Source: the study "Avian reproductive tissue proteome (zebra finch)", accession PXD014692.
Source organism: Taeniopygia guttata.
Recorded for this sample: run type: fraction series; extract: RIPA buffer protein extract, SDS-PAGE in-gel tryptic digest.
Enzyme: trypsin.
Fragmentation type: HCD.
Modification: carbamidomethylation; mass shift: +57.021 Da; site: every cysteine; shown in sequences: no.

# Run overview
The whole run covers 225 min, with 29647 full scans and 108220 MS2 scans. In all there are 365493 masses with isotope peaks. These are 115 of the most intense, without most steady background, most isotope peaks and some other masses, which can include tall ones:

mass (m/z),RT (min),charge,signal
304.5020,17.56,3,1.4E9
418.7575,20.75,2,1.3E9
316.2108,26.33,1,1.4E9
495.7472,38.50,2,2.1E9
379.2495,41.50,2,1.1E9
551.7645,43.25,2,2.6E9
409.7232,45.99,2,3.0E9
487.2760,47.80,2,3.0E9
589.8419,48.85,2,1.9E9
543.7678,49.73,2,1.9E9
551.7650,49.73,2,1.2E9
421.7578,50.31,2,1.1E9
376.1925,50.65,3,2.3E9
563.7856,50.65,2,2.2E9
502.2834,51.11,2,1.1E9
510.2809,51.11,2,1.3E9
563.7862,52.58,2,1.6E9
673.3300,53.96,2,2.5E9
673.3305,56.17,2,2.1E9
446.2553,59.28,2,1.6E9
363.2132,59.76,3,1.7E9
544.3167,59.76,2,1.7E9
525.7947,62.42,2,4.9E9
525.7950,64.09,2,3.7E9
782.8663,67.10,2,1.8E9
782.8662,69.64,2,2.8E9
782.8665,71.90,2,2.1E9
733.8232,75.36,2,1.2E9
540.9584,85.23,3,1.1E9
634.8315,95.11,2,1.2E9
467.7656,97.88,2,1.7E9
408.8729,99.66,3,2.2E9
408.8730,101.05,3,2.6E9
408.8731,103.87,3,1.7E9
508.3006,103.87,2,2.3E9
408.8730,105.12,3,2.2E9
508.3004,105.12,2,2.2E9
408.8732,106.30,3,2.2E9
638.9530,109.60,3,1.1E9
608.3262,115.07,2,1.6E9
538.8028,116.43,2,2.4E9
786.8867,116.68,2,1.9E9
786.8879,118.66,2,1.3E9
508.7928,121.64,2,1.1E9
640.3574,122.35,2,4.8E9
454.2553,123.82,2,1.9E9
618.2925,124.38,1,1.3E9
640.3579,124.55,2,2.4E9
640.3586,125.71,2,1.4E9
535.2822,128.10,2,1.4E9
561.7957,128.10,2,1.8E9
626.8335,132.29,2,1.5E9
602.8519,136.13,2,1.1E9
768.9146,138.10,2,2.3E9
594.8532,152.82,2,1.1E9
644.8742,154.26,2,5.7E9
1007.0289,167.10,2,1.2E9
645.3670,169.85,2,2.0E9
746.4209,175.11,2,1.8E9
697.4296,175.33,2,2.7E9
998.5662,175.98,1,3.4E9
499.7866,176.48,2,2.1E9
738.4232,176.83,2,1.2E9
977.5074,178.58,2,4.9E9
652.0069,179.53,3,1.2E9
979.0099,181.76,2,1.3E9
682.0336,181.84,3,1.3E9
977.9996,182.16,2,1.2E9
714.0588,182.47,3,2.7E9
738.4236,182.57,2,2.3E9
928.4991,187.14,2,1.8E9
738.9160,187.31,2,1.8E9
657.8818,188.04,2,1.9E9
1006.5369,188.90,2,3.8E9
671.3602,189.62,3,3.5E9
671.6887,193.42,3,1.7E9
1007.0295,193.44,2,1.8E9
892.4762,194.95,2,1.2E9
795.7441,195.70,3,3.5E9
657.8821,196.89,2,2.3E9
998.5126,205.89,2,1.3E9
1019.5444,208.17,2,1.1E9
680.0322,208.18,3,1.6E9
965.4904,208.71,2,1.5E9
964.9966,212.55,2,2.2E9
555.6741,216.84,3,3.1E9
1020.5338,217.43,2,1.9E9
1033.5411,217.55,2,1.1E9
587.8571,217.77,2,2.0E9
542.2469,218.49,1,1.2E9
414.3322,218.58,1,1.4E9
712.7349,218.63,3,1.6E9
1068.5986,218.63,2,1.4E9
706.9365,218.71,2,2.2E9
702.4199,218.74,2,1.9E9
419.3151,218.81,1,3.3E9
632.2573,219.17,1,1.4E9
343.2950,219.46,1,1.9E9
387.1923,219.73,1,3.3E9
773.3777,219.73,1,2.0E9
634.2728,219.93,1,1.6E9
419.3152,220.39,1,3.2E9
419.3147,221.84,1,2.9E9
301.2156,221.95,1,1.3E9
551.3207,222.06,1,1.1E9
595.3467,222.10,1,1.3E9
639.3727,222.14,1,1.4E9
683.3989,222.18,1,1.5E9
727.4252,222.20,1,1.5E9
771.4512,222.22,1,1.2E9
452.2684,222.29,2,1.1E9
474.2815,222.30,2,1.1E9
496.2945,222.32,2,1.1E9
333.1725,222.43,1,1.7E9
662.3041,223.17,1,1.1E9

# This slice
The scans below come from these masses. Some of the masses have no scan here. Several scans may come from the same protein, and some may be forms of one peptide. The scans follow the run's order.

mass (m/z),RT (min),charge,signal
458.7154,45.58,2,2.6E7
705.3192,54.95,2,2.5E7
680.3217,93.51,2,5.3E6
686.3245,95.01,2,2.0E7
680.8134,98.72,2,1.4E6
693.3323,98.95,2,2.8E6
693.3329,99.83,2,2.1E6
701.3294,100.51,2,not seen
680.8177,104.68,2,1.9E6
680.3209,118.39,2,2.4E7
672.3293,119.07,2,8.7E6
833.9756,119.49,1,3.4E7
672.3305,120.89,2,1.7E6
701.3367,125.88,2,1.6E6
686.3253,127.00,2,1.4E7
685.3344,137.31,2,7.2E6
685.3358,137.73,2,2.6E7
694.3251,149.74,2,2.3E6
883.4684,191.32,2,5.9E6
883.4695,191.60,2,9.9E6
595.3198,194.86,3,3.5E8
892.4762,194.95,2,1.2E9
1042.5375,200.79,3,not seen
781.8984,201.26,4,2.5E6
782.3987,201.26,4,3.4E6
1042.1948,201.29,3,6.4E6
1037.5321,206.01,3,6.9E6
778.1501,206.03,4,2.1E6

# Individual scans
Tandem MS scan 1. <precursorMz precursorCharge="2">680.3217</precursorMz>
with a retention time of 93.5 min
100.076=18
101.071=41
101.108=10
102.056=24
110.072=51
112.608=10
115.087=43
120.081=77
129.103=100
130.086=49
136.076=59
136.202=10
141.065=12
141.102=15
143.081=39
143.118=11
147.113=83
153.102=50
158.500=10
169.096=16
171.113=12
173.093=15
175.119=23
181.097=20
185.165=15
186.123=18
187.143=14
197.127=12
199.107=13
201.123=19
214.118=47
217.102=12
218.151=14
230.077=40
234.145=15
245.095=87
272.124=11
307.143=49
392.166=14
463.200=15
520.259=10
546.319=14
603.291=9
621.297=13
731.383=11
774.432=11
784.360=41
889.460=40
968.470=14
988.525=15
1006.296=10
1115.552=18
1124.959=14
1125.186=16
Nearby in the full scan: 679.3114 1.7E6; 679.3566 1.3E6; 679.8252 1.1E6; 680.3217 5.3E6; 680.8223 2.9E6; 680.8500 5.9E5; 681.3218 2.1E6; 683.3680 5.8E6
Possible sequences:
* PM(+15.99)FAIYTNVCK: 90%
Fragment annotation:
129.103 y1-H2O
245.095 b2
147.113 y1
120.081 immonium F
136.076 immonium Y
130.086 y1-NH3
307.143 y2
784.360 y6
181.097 b2-CH4SO
1115.552 y9
463.200 b4
392.166 b3
968.470 y8
621.297 y5
217.102 a2
101.108 immonium K
520.259 y4
603.291 y5-H2O

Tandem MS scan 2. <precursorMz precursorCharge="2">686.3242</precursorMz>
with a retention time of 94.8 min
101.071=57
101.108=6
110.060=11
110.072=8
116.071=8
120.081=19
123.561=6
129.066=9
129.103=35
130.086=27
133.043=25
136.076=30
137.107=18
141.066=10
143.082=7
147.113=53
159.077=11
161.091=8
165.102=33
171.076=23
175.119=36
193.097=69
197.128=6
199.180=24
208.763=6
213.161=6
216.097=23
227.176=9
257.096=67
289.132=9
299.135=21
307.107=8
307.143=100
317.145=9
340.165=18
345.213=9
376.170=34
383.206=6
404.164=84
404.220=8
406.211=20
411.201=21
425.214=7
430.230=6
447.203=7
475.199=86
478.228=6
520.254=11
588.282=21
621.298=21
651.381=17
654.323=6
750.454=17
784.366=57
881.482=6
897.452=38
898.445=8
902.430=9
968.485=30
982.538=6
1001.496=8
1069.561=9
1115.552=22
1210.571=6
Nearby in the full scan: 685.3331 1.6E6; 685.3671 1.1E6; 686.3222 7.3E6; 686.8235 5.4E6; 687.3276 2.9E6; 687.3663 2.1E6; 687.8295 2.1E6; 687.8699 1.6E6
Relative to scan 1, this peptide measures about 12.01 Da heavier. Recurring here: scan 1's y1, y2, y4, y5, y6, y8 and y9. Shifted by that mass: scan 1's b2 to 257.096, b3 to 404.164, b4 to 475.199.
Possible sequences:
* (+27.99)-PMFAIYTNVCK: 90%
Fragment annotation:
307.143 y2
475.199 b4
404.164 b3
257.096 b2
784.366 y6
147.113 y1
897.452 y7
129.103 y1-H2O
376.170 a3
136.076 immonium Y
968.485 y8
130.086 y1-NH3
133.043 immonium C(cam)
216.097 internal-TN
1115.552 y9
621.298 y5
588.282 b5
406.211 y3
120.081 immonium F
520.254 y4
289.132 y2-H2O
447.203 a4
478.228 internal-YTNV
101.108 immonium K

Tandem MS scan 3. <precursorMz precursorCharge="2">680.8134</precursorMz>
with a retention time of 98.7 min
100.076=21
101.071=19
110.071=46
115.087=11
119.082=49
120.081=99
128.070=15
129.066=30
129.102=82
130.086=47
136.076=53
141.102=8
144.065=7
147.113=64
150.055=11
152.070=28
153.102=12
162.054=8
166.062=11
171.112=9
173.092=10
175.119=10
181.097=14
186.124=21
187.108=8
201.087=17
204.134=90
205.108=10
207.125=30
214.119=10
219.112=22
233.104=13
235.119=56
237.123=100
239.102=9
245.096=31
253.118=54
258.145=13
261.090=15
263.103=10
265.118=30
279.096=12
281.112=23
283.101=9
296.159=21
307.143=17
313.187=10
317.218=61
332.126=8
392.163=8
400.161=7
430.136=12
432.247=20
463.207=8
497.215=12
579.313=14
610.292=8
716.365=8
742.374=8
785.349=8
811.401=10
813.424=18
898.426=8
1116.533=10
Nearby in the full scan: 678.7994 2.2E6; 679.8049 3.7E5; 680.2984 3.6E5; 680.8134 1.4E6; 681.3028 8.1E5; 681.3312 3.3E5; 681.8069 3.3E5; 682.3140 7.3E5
Against scan 1, the neutral mass is about 0.98 Da heavier. Shared peaks include scan 1's b2, b3, b4, y1 and y2. Moved by the same mass: scan 1's y6 to 785.349, y9 to 1116.533.
Possible sequences:
* PM(+15.99)FAIYTN(+0.98)VCK: 85%
* P(+15.99)MFAIYTN(+0.98)VCK: 5%
Localization is not certain.
Fragment annotation (top candidate):
120.081 immonium F
129.102 y1-H2O
147.113 y1
136.076 immonium Y
130.086 y1-NH3
245.096 b2
307.143 y2
181.097 b2-CH4SO
1116.533 y9
785.349 y6
898.426 y7
392.163 b3
463.207 b4

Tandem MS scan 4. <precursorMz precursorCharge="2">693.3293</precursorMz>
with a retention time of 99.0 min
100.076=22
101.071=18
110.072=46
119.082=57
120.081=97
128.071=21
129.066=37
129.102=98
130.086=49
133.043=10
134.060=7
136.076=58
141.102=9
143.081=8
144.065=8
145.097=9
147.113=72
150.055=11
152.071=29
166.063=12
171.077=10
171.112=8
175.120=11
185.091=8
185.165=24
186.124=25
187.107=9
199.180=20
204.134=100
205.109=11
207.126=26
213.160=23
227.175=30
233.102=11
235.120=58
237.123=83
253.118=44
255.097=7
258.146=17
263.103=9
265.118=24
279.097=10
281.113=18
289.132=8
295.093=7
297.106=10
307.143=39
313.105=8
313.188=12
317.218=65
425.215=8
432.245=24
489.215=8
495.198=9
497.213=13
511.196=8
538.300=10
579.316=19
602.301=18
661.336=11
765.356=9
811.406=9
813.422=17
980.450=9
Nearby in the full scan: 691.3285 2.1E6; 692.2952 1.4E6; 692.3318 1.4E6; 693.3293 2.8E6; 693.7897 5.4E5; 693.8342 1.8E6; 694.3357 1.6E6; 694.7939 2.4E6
Against scan 2, the neutral mass is about 14.01 Da heavier. The peaks in common include scan 2's y1 and y2. Shifted by that mass: that scan's b4 to 489.215, b5 to 602.301.
Possible sequences:
* (+42.01)-PMFAIYTNVCK: 90%
Fragment annotation:
129.102 y1-H2O
120.081 immonium F
147.113 y1
136.076 immonium Y
130.086 y1-NH3
307.143 y2
602.301 b5
133.043 immonium C(cam)
980.450 b8
765.356 b6
489.215 b4
289.132 y2-H2O

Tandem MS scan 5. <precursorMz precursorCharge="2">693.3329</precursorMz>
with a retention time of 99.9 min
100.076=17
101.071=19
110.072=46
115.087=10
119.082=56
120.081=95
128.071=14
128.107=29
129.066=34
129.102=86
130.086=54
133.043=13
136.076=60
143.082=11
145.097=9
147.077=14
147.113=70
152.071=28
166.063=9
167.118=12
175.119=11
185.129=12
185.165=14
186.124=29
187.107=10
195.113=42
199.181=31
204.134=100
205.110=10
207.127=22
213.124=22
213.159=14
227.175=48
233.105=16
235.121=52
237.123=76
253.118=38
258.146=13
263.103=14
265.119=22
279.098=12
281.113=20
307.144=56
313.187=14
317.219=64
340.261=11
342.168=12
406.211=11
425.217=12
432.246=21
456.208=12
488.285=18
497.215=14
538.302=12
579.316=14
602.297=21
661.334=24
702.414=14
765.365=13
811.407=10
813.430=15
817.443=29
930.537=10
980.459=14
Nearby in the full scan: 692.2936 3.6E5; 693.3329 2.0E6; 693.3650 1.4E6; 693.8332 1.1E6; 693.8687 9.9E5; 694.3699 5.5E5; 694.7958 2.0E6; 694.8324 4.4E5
The same precursor as scan 4. Recurring here: scan 4's b5, b6, b8, y1 and y2.
Possible sequences:
* (+42.01)-PMFAIYTNVCK: 99%
Fragment annotation:
120.081 immonium F
129.102 y1-H2O
147.113 y1
136.076 immonium Y
307.144 y2
130.086 y1-NH3
602.297 b5
980.459 b8
765.365 b6
133.043 immonium C(cam)
406.211 y3

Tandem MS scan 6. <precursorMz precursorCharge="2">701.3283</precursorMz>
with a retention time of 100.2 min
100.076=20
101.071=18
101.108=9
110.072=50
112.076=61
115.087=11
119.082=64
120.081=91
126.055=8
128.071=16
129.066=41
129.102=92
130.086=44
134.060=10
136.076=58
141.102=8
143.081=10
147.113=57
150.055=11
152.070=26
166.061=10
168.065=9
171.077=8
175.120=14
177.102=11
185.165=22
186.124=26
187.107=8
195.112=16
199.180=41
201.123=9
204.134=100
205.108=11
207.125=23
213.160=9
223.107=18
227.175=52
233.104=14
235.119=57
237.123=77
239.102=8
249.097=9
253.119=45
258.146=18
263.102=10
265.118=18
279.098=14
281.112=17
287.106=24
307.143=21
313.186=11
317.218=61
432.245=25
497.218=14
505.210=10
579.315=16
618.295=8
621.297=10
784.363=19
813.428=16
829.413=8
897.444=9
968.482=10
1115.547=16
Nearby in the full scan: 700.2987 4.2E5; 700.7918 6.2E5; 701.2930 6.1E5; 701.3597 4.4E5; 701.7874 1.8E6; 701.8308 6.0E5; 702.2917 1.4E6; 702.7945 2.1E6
Compared with scan 5, this peptide measures about 15.99 Da heavier. The peaks in common include scan 5's y1 and y2. Moved by the same mass: scan 5's b5 to 618.295.
Possible sequences:
* (+42.01)-PM(+15.99)FAIYTNVCK: 99%
Fragment annotation:
129.102 y1-H2O
120.081 immonium F
112.076 a1
136.076 immonium Y
147.113 y1
130.086 y1-NH3
287.106 b2
307.143 y2
784.363 y6
223.107 b2-CH4SO
1115.547 y9
505.210 b4
968.482 y8
621.297 y5
101.108 immonium K
897.444 y7
618.295 b5

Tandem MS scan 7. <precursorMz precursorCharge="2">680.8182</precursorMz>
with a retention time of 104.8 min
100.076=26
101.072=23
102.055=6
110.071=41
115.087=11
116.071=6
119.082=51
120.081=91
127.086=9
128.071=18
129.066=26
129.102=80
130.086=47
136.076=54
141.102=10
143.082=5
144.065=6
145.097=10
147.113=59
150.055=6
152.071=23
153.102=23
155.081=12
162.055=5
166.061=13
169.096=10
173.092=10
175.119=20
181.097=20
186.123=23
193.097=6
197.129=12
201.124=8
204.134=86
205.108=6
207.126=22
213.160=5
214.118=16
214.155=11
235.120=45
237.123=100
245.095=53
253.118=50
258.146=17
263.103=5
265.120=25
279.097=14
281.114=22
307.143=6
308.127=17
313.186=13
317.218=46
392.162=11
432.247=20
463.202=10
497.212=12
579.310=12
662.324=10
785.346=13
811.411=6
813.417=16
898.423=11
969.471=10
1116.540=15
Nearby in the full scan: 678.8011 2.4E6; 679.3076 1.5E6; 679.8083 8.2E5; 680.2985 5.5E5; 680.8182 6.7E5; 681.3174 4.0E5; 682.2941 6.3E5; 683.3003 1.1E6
Same precursor as scan 3, but 6 min later. The peaks in common include that scan's b2, b3, b4, y1, y2, y6 and y9.
Possible sequences:
* PM(+15.99)FAIYTN(+0.98)VCK: 85%
* P(+15.99)MFAIYTN(+0.98)VCK: 5%
Localization is not certain.
Fragment annotation (top candidate):
120.081 immonium F
129.102 y1-H2O
147.113 y1
136.076 immonium Y
245.095 b2
130.086 y1-NH3
181.097 b2-CH4SO
1116.540 y9
785.346 y6
392.162 b3
463.202 b4
969.471 y8
307.143 y2

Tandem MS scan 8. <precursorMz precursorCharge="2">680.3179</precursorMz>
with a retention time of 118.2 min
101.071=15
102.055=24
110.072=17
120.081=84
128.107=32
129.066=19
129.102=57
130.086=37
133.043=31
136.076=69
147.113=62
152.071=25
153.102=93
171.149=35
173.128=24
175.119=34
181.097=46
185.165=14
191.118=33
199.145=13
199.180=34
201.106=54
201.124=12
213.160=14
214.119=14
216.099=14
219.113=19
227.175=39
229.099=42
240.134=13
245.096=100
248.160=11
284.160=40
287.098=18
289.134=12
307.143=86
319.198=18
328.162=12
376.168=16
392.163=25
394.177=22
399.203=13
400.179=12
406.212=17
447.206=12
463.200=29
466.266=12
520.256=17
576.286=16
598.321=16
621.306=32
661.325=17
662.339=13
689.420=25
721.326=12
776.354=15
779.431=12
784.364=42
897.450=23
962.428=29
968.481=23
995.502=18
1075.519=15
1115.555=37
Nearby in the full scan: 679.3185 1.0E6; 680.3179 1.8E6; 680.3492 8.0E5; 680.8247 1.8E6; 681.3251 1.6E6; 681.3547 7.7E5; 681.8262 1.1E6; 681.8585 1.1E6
The same precursor as scan 1, but 25 min later. The peaks in common include that scan's b4, y1, y2, y4, y5, y6, y8 and y9.
Possible sequences:
* PM(+15.99)FAIYTNVCK: 85%
Fragment annotation:
245.096 b2
307.143 y2
120.081 immonium F
136.076 immonium Y
147.113 y1
129.102 y1-H2O
181.097 b2-CH4SO
784.364 y6
1115.555 y9
130.086 y1-NH3
621.306 y5
133.043 immonium C(cam)
463.200 b4
392.163 b3
968.481 y8
897.450 y7
520.256 y4
406.212 y3
576.286 b5
399.203 b4-CH4SO
289.134 y2-H2O

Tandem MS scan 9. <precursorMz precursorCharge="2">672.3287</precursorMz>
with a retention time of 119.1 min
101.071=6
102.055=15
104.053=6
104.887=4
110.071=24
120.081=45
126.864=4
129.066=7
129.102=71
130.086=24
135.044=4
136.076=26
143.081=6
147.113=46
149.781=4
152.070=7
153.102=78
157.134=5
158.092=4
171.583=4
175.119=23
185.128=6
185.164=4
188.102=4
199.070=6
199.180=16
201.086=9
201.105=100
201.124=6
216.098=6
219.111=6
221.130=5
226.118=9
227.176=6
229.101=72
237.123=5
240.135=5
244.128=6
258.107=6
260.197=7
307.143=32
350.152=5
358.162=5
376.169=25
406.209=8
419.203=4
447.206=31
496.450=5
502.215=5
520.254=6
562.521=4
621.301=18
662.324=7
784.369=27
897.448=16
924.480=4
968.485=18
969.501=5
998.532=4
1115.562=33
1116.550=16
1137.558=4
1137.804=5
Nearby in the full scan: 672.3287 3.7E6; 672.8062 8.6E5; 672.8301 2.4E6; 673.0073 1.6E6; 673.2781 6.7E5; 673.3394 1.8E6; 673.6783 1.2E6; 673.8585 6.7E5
Compared with scan 8, the neutral mass is about 15.98 Da lighter. Shared peaks include scan 8's y2, y3, y4, y5, y6, y7, y8 and y9.
Possible sequences:
* PMFAIYTNVCK: 99%
Fragment annotation:
201.105 a2
229.101 b2
129.102 y1-H2O
147.113 y1
120.081 immonium F
1115.562 y9
307.143 y2
447.206 b4
784.369 y6
136.076 immonium Y
376.169 b3
130.086 y1-NH3
968.485 y8
621.301 y5
897.448 y7
406.209 y3
219.111 internal-FA
104.053 immonium M
216.098 internal-TN
185.128 internal-AI
520.254 y4
350.152 internal-MFA
358.162 b3-H2O
157.134 internal-AI-CO
188.102 internal-TN-CO

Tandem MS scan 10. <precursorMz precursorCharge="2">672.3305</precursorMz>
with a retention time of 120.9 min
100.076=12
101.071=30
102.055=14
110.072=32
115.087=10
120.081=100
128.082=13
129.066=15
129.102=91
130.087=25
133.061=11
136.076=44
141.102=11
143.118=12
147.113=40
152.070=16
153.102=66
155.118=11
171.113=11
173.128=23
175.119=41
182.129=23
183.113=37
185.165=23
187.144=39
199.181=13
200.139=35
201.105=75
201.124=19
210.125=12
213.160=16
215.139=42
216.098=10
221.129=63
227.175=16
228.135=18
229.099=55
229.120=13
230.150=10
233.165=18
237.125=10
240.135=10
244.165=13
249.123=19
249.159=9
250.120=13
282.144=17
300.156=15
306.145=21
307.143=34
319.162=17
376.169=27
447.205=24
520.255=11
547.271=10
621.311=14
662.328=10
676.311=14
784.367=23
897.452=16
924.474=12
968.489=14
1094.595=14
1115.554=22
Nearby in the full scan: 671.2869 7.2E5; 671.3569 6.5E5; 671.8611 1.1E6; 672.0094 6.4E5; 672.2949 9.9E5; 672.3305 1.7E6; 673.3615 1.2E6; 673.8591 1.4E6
Same precursor as scan 9, but 2 min later. Shared peaks include scan 9's b4, y1, y2, y4, y6, y7, y8 and y9.
Possible sequences:
* PMFAIYTNVCK: 99%
Fragment annotation:
120.081 immonium F
129.102 y1-H2O
201.105 a2
229.099 b2
136.076 immonium Y
147.113 y1
307.143 y2
376.169 b3
130.087 y1-NH3
447.205 b4
784.367 y6
1115.554 y9
897.452 y7
968.489 y8
520.255 y4

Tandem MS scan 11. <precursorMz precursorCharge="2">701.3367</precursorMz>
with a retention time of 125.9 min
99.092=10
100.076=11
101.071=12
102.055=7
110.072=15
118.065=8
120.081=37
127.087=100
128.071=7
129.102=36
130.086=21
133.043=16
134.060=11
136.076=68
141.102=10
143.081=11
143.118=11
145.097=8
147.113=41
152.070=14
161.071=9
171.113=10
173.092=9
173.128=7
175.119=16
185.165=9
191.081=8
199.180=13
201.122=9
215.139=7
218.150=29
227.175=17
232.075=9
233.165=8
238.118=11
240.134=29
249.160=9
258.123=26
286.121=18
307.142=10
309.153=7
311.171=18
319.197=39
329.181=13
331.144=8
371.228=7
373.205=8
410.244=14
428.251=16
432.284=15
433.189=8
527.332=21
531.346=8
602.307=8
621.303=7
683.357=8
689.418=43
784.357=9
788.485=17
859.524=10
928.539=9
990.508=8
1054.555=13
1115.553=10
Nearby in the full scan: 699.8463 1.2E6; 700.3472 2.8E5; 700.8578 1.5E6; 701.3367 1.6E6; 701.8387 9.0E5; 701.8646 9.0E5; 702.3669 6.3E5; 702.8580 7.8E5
Same precursor as scan 6, but 26 min later. Recurring here: scan 6's y1, y2, y5, y6 and y9.
Possible sequences:
* (+42.01)-PM(+15.99)FAIYTNVCK: 90%
Fragment annotation:
136.076 immonium Y
147.113 y1
120.081 immonium F
129.102 y1-H2O
130.086 y1-NH3
133.043 immonium C(cam)
1115.553 y9
307.142 y2
784.357 y6
621.303 y5

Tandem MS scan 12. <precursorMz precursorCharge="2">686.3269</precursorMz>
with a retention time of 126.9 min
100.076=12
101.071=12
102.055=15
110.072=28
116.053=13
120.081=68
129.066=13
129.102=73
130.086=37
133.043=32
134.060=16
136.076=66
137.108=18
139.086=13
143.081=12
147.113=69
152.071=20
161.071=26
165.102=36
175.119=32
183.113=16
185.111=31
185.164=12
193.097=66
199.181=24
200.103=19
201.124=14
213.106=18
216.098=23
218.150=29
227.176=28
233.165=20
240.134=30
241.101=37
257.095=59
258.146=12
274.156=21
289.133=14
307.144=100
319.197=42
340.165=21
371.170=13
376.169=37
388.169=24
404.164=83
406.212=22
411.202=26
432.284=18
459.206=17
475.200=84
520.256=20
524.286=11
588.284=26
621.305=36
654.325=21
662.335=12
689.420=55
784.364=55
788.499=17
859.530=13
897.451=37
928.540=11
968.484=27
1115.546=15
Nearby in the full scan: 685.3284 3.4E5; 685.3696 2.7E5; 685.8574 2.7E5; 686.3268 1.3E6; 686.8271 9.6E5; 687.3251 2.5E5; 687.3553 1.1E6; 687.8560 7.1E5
Same precursor as scan 2, but 32 min later. The peaks in common include that scan's y2, y3, y4, y5, y6, y7, y8 and y9.
Possible sequences:
* (+27.99)-PMFAIYTNVCK: 90%
Fragment annotation:
307.144 y2
475.200 b4
404.164 b3
129.102 y1-H2O
147.113 y1
120.081 immonium F
136.076 immonium Y
257.095 b2
784.364 y6
376.169 a3
130.086 y1-NH3
897.451 y7
621.305 y5
133.043 immonium C(cam)
968.484 y8
588.284 b5
216.098 internal-TN
406.212 y3
520.256 y4
1115.546 y9
289.133 y2-H2O

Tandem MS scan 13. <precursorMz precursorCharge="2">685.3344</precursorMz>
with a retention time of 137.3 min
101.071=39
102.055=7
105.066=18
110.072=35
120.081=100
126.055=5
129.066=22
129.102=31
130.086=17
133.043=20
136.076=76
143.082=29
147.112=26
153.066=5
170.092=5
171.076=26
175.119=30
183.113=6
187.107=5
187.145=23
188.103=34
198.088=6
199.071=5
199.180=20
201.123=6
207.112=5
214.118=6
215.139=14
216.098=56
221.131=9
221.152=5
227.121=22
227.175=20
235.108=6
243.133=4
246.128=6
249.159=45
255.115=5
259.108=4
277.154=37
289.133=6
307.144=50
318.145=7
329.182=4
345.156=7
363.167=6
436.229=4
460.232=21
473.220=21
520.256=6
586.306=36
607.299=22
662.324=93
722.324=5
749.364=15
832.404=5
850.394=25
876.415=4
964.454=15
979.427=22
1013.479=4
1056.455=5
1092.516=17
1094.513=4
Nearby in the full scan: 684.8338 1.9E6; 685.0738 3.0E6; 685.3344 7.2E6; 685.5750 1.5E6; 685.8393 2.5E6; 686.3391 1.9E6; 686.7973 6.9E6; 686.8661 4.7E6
Relative to scan 10, the neutral mass is about 26.01 Da heavier. Recurring here: scan 10's y1, y2 and y4. Moved by the same mass: that scan's b4 to 473.220.
Possible sequences:
* (+26.02)-PMFAIYTNVCK: 90%
Fragment annotation:
120.081 immonium F
136.076 immonium Y
307.144 y2
586.306 b5
129.102 y1-H2O
147.112 y1
227.121 a2
473.220 b4
133.043 immonium C(cam)
130.086 y1-NH3
964.454 b8
749.364 b6
289.133 y2-H2O
520.256 y4
255.115 b2
832.404 b7-H2O
Probable second peptide in the scan: YLLEQDFPGMR, 2+, precursor 684.83. Ions: y1 175.119, b2 277.154, y4 460.232, y5 607.299, y6 722.324, y8 979.427, y9 1092.516

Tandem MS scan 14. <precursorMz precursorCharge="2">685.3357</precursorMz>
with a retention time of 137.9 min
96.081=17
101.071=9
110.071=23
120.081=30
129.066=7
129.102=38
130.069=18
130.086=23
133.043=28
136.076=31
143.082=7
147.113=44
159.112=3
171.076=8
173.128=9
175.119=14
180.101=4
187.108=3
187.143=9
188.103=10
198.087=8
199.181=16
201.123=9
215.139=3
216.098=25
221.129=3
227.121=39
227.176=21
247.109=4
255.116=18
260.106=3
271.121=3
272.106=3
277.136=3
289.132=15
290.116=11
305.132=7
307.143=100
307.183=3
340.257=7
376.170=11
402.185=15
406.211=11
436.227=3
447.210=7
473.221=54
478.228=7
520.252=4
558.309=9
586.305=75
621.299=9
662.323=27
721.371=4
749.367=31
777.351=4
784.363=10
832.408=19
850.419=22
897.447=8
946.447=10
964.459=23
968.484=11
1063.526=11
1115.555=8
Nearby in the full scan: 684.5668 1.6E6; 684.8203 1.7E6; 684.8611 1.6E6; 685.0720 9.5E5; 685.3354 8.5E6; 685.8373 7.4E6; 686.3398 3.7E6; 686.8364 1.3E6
Same precursor as scan 13. Recurring here: scan 13's b2, b4, b5, b6, b8, y1, y2 and y4.
Possible sequences:
* (+26.02)-PMFAIYTNVCK: 90%
Fragment annotation:
307.143 y2
586.305 b5
473.221 b4
147.113 y1
227.121 a2
129.102 y1-H2O
749.367 b6
136.076 immonium Y
120.081 immonium F
133.043 immonium C(cam)
216.098 internal-TN
964.459 b8
130.086 y1-NH3
850.419 b7
832.408 b7-H2O
255.116 b2
96.081 a1
402.185 b3
289.132 y2-H2O
968.484 y8
406.211 y3
1063.526 b9
290.116 y2-NH3
188.103 internal-TN-CO
946.447 b8-H2O
784.363 y6
621.299 y5
558.309 a5
1115.555 y9
198.087 internal-TN-H2O
897.447 y7
478.228 internal-YTNV
520.252 y4
721.371 a6
260.106 internal-VC

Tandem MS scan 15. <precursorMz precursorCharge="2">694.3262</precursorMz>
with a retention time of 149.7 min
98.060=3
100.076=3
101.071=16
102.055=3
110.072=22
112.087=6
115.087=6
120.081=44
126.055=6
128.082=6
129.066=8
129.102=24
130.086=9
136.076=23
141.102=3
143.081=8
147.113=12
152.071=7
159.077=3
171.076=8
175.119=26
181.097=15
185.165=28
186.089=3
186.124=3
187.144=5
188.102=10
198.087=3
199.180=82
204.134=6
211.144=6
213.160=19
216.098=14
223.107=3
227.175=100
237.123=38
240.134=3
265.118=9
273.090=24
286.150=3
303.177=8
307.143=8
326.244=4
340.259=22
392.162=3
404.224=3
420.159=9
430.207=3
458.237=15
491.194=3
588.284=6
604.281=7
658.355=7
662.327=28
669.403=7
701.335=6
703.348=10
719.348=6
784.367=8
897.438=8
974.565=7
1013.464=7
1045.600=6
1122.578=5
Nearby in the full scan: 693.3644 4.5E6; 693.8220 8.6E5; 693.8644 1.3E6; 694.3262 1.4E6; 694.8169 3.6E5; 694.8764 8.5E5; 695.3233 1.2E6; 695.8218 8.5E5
Against scan 12, this peptide measures about 16.00 Da heavier. Shared peaks include scan 12's y1, y2 and y6. Shifted by that mass: scan 12's b2 to 273.090, b3 to 420.159, b4 to 491.194, b5 to 604.281.
Possible sequences:
* (+27.99)-PM(+15.99)FAIYTNVCK: 65%
Fragment annotation:
120.081 immonium F
662.327 prec-CH4SO^2+
129.102 y1-H2O
273.090 b2
136.076 immonium Y
147.113 y1
703.348 b6-CH4SO
130.086 y1-NH3
420.159 b3
307.143 y2
784.367 y6
604.281 b5
126.055 b1
491.194 b4
98.060 a1
392.162 a3

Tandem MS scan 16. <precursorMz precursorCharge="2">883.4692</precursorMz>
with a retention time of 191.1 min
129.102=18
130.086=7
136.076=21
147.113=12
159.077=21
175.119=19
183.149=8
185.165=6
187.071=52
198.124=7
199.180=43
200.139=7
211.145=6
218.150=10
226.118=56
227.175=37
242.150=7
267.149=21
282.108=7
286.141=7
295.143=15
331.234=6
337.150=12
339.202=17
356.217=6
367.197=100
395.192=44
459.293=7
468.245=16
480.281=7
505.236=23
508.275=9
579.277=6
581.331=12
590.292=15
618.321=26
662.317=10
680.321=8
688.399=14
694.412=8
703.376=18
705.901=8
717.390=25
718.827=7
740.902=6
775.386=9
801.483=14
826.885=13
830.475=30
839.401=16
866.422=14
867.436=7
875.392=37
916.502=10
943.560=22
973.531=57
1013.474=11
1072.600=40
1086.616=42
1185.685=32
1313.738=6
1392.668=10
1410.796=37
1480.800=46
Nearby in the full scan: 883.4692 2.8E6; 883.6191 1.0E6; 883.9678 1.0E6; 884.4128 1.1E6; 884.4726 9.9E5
Possible sequences:
* DAVPD(-18.01)SLLGDLTQQLAK: 70%
* DAVPDS(-18.01)LLGDLTQQLAK: 20%
Localization is not certain.
Fragment annotation (top candidate):
973.531 y9
187.071 b2
1480.800 y14
395.192 internal-PD(-18.01)SL
1086.616 y10
159.077 a2
129.102 y1-H2O
801.483 y7
688.399 y6
147.113 y1
916.502 y8
218.150 y2
662.317 b7-H2O
508.275 internal-PD(-18.01)SLL
680.321 b7
282.108 internal-PD(-18.01)S
130.086 y1-NH3
200.139 y2-H2O
459.293 y4
286.141 b3
740.902 y14^2+
331.234 y3

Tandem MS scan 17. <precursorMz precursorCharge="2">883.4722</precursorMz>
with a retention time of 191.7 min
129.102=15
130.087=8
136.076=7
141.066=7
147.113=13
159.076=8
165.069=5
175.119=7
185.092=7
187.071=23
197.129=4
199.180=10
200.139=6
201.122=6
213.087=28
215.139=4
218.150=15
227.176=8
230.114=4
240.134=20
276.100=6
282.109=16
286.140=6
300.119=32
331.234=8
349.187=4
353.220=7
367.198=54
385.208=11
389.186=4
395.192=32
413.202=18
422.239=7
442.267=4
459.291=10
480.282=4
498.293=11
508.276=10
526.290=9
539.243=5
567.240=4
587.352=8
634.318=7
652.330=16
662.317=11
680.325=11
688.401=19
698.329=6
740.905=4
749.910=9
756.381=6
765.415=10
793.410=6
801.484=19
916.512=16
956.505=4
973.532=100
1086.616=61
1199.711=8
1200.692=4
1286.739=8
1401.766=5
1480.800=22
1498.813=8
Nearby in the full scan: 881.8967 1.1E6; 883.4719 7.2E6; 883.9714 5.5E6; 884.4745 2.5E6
Possible sequences: unassigned

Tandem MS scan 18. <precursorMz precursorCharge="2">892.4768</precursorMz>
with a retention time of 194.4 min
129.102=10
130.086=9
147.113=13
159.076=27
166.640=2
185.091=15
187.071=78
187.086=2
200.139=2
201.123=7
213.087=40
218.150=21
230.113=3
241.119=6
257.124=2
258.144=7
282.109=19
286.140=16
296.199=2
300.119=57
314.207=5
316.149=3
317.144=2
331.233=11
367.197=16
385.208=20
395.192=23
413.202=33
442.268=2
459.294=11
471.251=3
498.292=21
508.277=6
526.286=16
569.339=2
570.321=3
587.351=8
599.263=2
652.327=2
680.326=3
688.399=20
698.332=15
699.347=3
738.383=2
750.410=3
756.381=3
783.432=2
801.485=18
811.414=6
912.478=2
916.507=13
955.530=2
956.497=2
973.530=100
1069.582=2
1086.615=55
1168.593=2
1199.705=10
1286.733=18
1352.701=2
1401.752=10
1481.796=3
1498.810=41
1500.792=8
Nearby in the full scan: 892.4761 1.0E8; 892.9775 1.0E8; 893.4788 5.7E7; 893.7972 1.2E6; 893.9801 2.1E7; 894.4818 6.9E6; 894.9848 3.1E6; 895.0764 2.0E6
Possible sequences:
* DAVPDSLLGDLTQQLAK: 99%
Fragment annotation:
973.530 y9
187.071 b2
300.119 internal-PDS
1086.615 y10
1498.810 y14
213.087 internal-PD
413.202 internal-PDSL
159.076 a2
218.150 y2
688.399 y6
282.109 internal-PDS-H2O
1286.733 y12
801.485 y7
286.140 b3
526.286 internal-PDSLL
698.332 b7
185.091 internal-PD-CO
147.113 y1
916.507 y8
459.294 y4
331.233 y3
1401.752 y13
129.102 y1-H2O
1199.705 y11
130.086 y1-NH3
587.351 y5
258.144 a3
201.123 y2-NH3
811.414 b8
314.207 y3-NH3
316.149 internal-DSL
230.113 internal-TQ
1481.796 y14-NH3
570.321 y5-NH3
680.326 b7-H2O
442.268 y4-NH3
257.124 internal-QQ
956.497 y9-NH3
200.139 y2-H2O
1069.582 y10-NH3
955.530 y9-H2O

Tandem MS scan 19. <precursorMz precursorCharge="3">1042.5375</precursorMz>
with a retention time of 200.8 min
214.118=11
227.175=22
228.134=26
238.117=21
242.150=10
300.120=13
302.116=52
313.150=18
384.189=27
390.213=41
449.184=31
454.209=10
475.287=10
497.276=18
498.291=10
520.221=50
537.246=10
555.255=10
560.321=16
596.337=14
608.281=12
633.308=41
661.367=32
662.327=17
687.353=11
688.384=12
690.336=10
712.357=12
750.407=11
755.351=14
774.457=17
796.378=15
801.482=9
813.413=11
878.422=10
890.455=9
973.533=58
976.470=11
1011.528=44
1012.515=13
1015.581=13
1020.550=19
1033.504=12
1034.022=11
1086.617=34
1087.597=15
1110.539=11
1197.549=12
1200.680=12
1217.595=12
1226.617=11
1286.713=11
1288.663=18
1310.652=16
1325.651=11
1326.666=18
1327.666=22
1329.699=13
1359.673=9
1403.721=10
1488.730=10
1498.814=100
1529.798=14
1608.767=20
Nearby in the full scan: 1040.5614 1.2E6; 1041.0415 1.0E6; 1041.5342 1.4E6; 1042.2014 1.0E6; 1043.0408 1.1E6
Possible sequences:
* PM(+15.99)FAIYTNVCKDAVPDSLLGDLTQQLAK as its M+1 isotope: 55%
Fragment annotation:
1498.814 y14
973.533 y9
1086.617 y10
1608.767 b14-H2O
755.351 b13-H2O^2+
300.120 internal-PDS
801.482 y7

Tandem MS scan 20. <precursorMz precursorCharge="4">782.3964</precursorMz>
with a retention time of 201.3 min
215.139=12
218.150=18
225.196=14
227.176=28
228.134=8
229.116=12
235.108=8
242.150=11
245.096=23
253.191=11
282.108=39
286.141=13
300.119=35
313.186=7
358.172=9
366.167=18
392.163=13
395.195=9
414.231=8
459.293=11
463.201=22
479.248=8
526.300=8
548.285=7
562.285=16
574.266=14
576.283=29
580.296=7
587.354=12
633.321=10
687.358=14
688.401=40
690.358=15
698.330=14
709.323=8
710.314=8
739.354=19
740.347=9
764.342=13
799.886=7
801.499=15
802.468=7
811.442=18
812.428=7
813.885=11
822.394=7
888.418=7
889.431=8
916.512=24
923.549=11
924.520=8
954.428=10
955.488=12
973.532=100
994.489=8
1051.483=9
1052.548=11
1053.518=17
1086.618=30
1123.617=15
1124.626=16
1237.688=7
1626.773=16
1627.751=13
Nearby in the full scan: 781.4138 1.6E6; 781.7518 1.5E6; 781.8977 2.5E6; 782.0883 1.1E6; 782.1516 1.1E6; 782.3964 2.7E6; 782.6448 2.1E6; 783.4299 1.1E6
Possible sequences:
* PM(+15.99)FAIYTNVCKDAVPDSLLGDLTQQLAK as its M+2 isotope: 90%
* P(+15.99)MFAIYTNVCKDAVPDSLLGDLTQQLAK as its M+2 isotope: 5%
Localization is not certain.
Fragment annotation (top candidate):
973.532 y9
688.401 y6
282.108 internal-PDS-H2O
300.119 internal-PDS
1086.618 y10
576.283 b5
227.176 internal-LL
916.512 y8
245.096 b2
463.201 b4
739.354 b6
218.150 y2
1053.518 b9
1626.773 b14
801.499 y7
392.163 b3
286.141 internal-DAV
764.342 b13^2+
587.354 y5
229.116 internal-DL
215.139 internal-LT
242.150 internal-QL
459.293 y4
813.885 b14^2+
954.428 b8
358.172 internal-TQQ
822.394 b7-H2O
313.186 internal-QLA

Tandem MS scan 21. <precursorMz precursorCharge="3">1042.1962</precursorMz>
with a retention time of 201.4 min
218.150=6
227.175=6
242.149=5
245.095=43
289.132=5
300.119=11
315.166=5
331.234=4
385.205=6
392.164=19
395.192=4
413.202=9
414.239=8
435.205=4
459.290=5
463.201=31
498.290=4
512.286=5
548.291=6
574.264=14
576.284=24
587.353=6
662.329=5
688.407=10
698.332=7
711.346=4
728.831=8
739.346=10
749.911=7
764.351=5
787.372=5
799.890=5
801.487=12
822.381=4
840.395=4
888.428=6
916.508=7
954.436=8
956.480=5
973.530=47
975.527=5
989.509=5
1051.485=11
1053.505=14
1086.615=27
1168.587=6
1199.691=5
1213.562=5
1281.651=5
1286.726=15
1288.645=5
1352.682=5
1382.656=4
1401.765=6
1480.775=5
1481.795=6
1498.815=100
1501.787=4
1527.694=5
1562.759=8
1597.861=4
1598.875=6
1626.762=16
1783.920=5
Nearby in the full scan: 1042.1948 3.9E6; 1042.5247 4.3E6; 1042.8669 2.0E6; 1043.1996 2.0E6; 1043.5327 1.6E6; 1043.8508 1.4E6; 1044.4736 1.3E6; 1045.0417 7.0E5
Against scan 1, this peptide measures about 1764.94 Da heavier. Recurring here: that scan's b2, b3 and b4.
Possible sequences:
* PM(+15.99)FAIYTNVCKDAVPDSLLGDLTQQLAK: 99%
Fragment annotation:
1498.815 y14
973.530 y9
245.095 b2
463.201 b4
1086.615 y10
576.284 b5
392.164 b3
1626.762 b14
1286.726 y12
1053.505 b9
801.487 y7
300.119 internal-PDS
739.346 b6
688.407 y6
413.202 internal-PDSL
728.831 b12^2+
954.436 b8
1562.759 b14-CH4SO
749.911 y14^2+
916.508 y8
1481.795 y14-NH3
587.353 y5
548.291 a5
218.150 y2
1401.765 y13
1598.875 y15 13C
227.175 internal-LL
989.509 b9-CH4SO
242.149 internal-QL
1527.694 b13
459.290 y4
1199.691 y11
289.132 internal-CK
764.351 b13^2+
512.286 b5-CH4SO
1783.920 y17
315.166 internal-TNV
331.234 y3
840.395 b7
435.205 a4
1597.861 y15
822.381 b7-H2O

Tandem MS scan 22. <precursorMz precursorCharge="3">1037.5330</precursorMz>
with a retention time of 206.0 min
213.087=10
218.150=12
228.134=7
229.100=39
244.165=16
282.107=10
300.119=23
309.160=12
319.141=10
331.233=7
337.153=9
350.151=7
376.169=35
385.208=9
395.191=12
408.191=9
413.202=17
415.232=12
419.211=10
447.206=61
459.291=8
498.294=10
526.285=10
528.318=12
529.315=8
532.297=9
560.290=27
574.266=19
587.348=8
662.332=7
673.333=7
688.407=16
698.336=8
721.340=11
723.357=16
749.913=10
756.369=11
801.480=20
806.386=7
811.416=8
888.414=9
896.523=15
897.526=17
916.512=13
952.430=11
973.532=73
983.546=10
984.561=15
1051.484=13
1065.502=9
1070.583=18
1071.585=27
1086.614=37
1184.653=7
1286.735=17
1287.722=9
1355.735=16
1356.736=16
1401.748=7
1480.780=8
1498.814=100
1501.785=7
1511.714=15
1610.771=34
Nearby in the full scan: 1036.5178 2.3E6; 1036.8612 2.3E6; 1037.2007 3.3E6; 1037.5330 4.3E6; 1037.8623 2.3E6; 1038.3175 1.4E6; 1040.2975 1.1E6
Possible sequences:
* PMFAIYTNVCKDAVPDSLLGDLTQQLAK as its M+2 isotope: 99%
Fragment annotation:
1498.814 y14
973.532 y9
447.206 b4
229.100 b2
1086.614 y10
376.169 b3
1610.771 b14
560.290 b5
300.119 internal-PDS
801.480 y7
1286.735 y12
413.202 internal-PDSL
688.407 y6
723.357 b6
1511.714 b13
916.512 y8
218.150 y2
213.087 internal-PD
282.107 internal-PDS-H2O
419.211 a4
749.913 y14^2+
526.285 internal-PDSLL
532.297 a5
587.348 y5
459.291 y4
1480.780 y14-H2O
350.151 internal-MFA
1401.748 y13
806.386 b7-H2O
331.233 y3

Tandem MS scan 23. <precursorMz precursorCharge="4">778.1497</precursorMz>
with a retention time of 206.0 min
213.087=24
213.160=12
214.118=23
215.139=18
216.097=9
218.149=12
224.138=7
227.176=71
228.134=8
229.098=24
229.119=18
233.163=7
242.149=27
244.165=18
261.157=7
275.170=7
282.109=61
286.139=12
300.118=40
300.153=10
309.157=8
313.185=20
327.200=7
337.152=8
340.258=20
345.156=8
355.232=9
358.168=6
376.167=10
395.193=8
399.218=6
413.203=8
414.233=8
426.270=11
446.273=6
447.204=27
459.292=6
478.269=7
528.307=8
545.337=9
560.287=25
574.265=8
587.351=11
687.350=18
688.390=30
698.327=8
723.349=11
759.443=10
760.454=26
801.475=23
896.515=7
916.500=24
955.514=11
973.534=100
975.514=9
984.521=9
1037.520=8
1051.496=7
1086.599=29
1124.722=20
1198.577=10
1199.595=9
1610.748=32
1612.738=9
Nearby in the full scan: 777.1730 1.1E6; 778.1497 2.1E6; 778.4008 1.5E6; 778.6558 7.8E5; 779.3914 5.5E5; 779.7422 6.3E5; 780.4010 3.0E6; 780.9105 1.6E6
Possible sequences:
* PMFAIYTNVCKDAVPDSLLGDLTQQLAK as its M+1 isotope: 99%
Fragment annotation:
973.534 y9
282.109 internal-PDS-H2O
300.118 internal-PDS
1610.748 b14
688.390 y6
1086.599 y10
447.204 b4
560.287 b5
229.098 b2
916.500 y8
801.475 y7
313.185 internal-QLA
218.149 y2
286.139 internal-DAV
723.349 b6
955.514 y9-H2O
587.351 y5
376.167 b3
414.233 internal-KDAV
1037.520 b9
413.203 internal-PDSL
478.269 y9-H2O^2+
459.292 y4
358.168 internal-TQQ

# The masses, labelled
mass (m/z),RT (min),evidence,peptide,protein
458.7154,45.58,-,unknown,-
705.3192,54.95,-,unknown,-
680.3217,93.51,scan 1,PM(+15.99)FAIYTNVCK,Macrophage migration inhibitory factor (B5FYD1)
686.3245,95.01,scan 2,(+27.99)-PMFAIYTNVCK,Macrophage migration inhibitory factor (B5FYD1)
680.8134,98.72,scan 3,PM(+15.99)FAIYTN(+0.98)VCK (site uncertain),Macrophage migration inhibitory factor (B5FYD1)
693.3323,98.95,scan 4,(+42.01)-PMFAIYTNVCK,Macrophage migration inhibitory factor (B5FYD1)
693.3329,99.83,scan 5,(+42.01)-PMFAIYTNVCK,Macrophage migration inhibitory factor (B5FYD1)
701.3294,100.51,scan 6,(+42.01)-PM(+15.99)FAIYTNVCK,Macrophage migration inhibitory factor (B5FYD1)
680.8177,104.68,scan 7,PM(+15.99)FAIYTN(+0.98)VCK (site uncertain),Macrophage migration inhibitory factor (B5FYD1)
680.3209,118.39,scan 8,PM(+15.99)FAIYTNVCK,Macrophage migration inhibitory factor (B5FYD1)
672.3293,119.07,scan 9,PMFAIYTNVCK,Macrophage migration inhibitory factor (B5FYD1)
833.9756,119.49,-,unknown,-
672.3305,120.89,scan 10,PMFAIYTNVCK,Macrophage migration inhibitory factor (B5FYD1)
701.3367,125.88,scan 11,(+42.01)-PM(+15.99)FAIYTNVCK,Macrophage migration inhibitory factor (B5FYD1)
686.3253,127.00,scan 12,(+27.99)-PMFAIYTNVCK,Macrophage migration inhibitory factor (B5FYD1)
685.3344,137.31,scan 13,(+26.02)-PMFAIYTNVCK,Macrophage migration inhibitory factor (B5FYD1)
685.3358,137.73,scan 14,(+26.02)-PMFAIYTNVCK,Macrophage migration inhibitory factor (B5FYD1)
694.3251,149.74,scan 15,(+27.99)-PM(+15.99)FAIYTNVCK (uncertain),"Macrophage migration inhibitory factor (B5FYD1), if the peptide is right"
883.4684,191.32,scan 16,DAVPD(-18.01)SLLGDLTQQLAK (site uncertain),Macrophage migration inhibitory factor (B5FYD1)
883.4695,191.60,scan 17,unknown,-
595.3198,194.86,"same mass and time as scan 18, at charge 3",DAVPDSLLGDLTQQLAK,Macrophage migration inhibitory factor (B5FYD1)
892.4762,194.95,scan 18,DAVPDSLLGDLTQQLAK,Macrophage migration inhibitory factor (B5FYD1)
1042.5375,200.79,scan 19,PM(+15.99)FAIYTNVCKDAVPDSLLGDLTQQLAK as its M+1 isotope (uncertain),"Macrophage migration inhibitory factor (B5FYD1), if the peptide is right"
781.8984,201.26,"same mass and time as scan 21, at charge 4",PM(+15.99)FAIYTNVCKDAVPDSLLGDLTQQLAK,Macrophage migration inhibitory factor (B5FYD1)
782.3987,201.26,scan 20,PM(+15.99)FAIYTNVCKDAVPDSLLGDLTQQLAK as its M+2 isotope (site uncertain),Macrophage migration inhibitory factor (B5FYD1)
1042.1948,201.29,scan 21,PM(+15.99)FAIYTNVCKDAVPDSLLGDLTQQLAK,Macrophage migration inhibitory factor (B5FYD1)
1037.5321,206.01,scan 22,PMFAIYTNVCKDAVPDSLLGDLTQQLAK as its M+2 isotope,Macrophage migration inhibitory factor (B5FYD1)
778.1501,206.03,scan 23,PMFAIYTNVCKDAVPDSLLGDLTQQLAK as its M+1 isotope,Macrophage migration inhibitory factor (B5FYD1)

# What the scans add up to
- Scans 1, 2, 3, 4, 5, 6, 7, 8, 9, 10, 11, 12, 13, 14, 16, 18, 20, 21, 22 and 23: 3 peptides of Macrophage migration inhibitory factor (B5FYD1). These scans cover residues 2-29 of its 115 residues. Scans 15 and 19 may belong here too.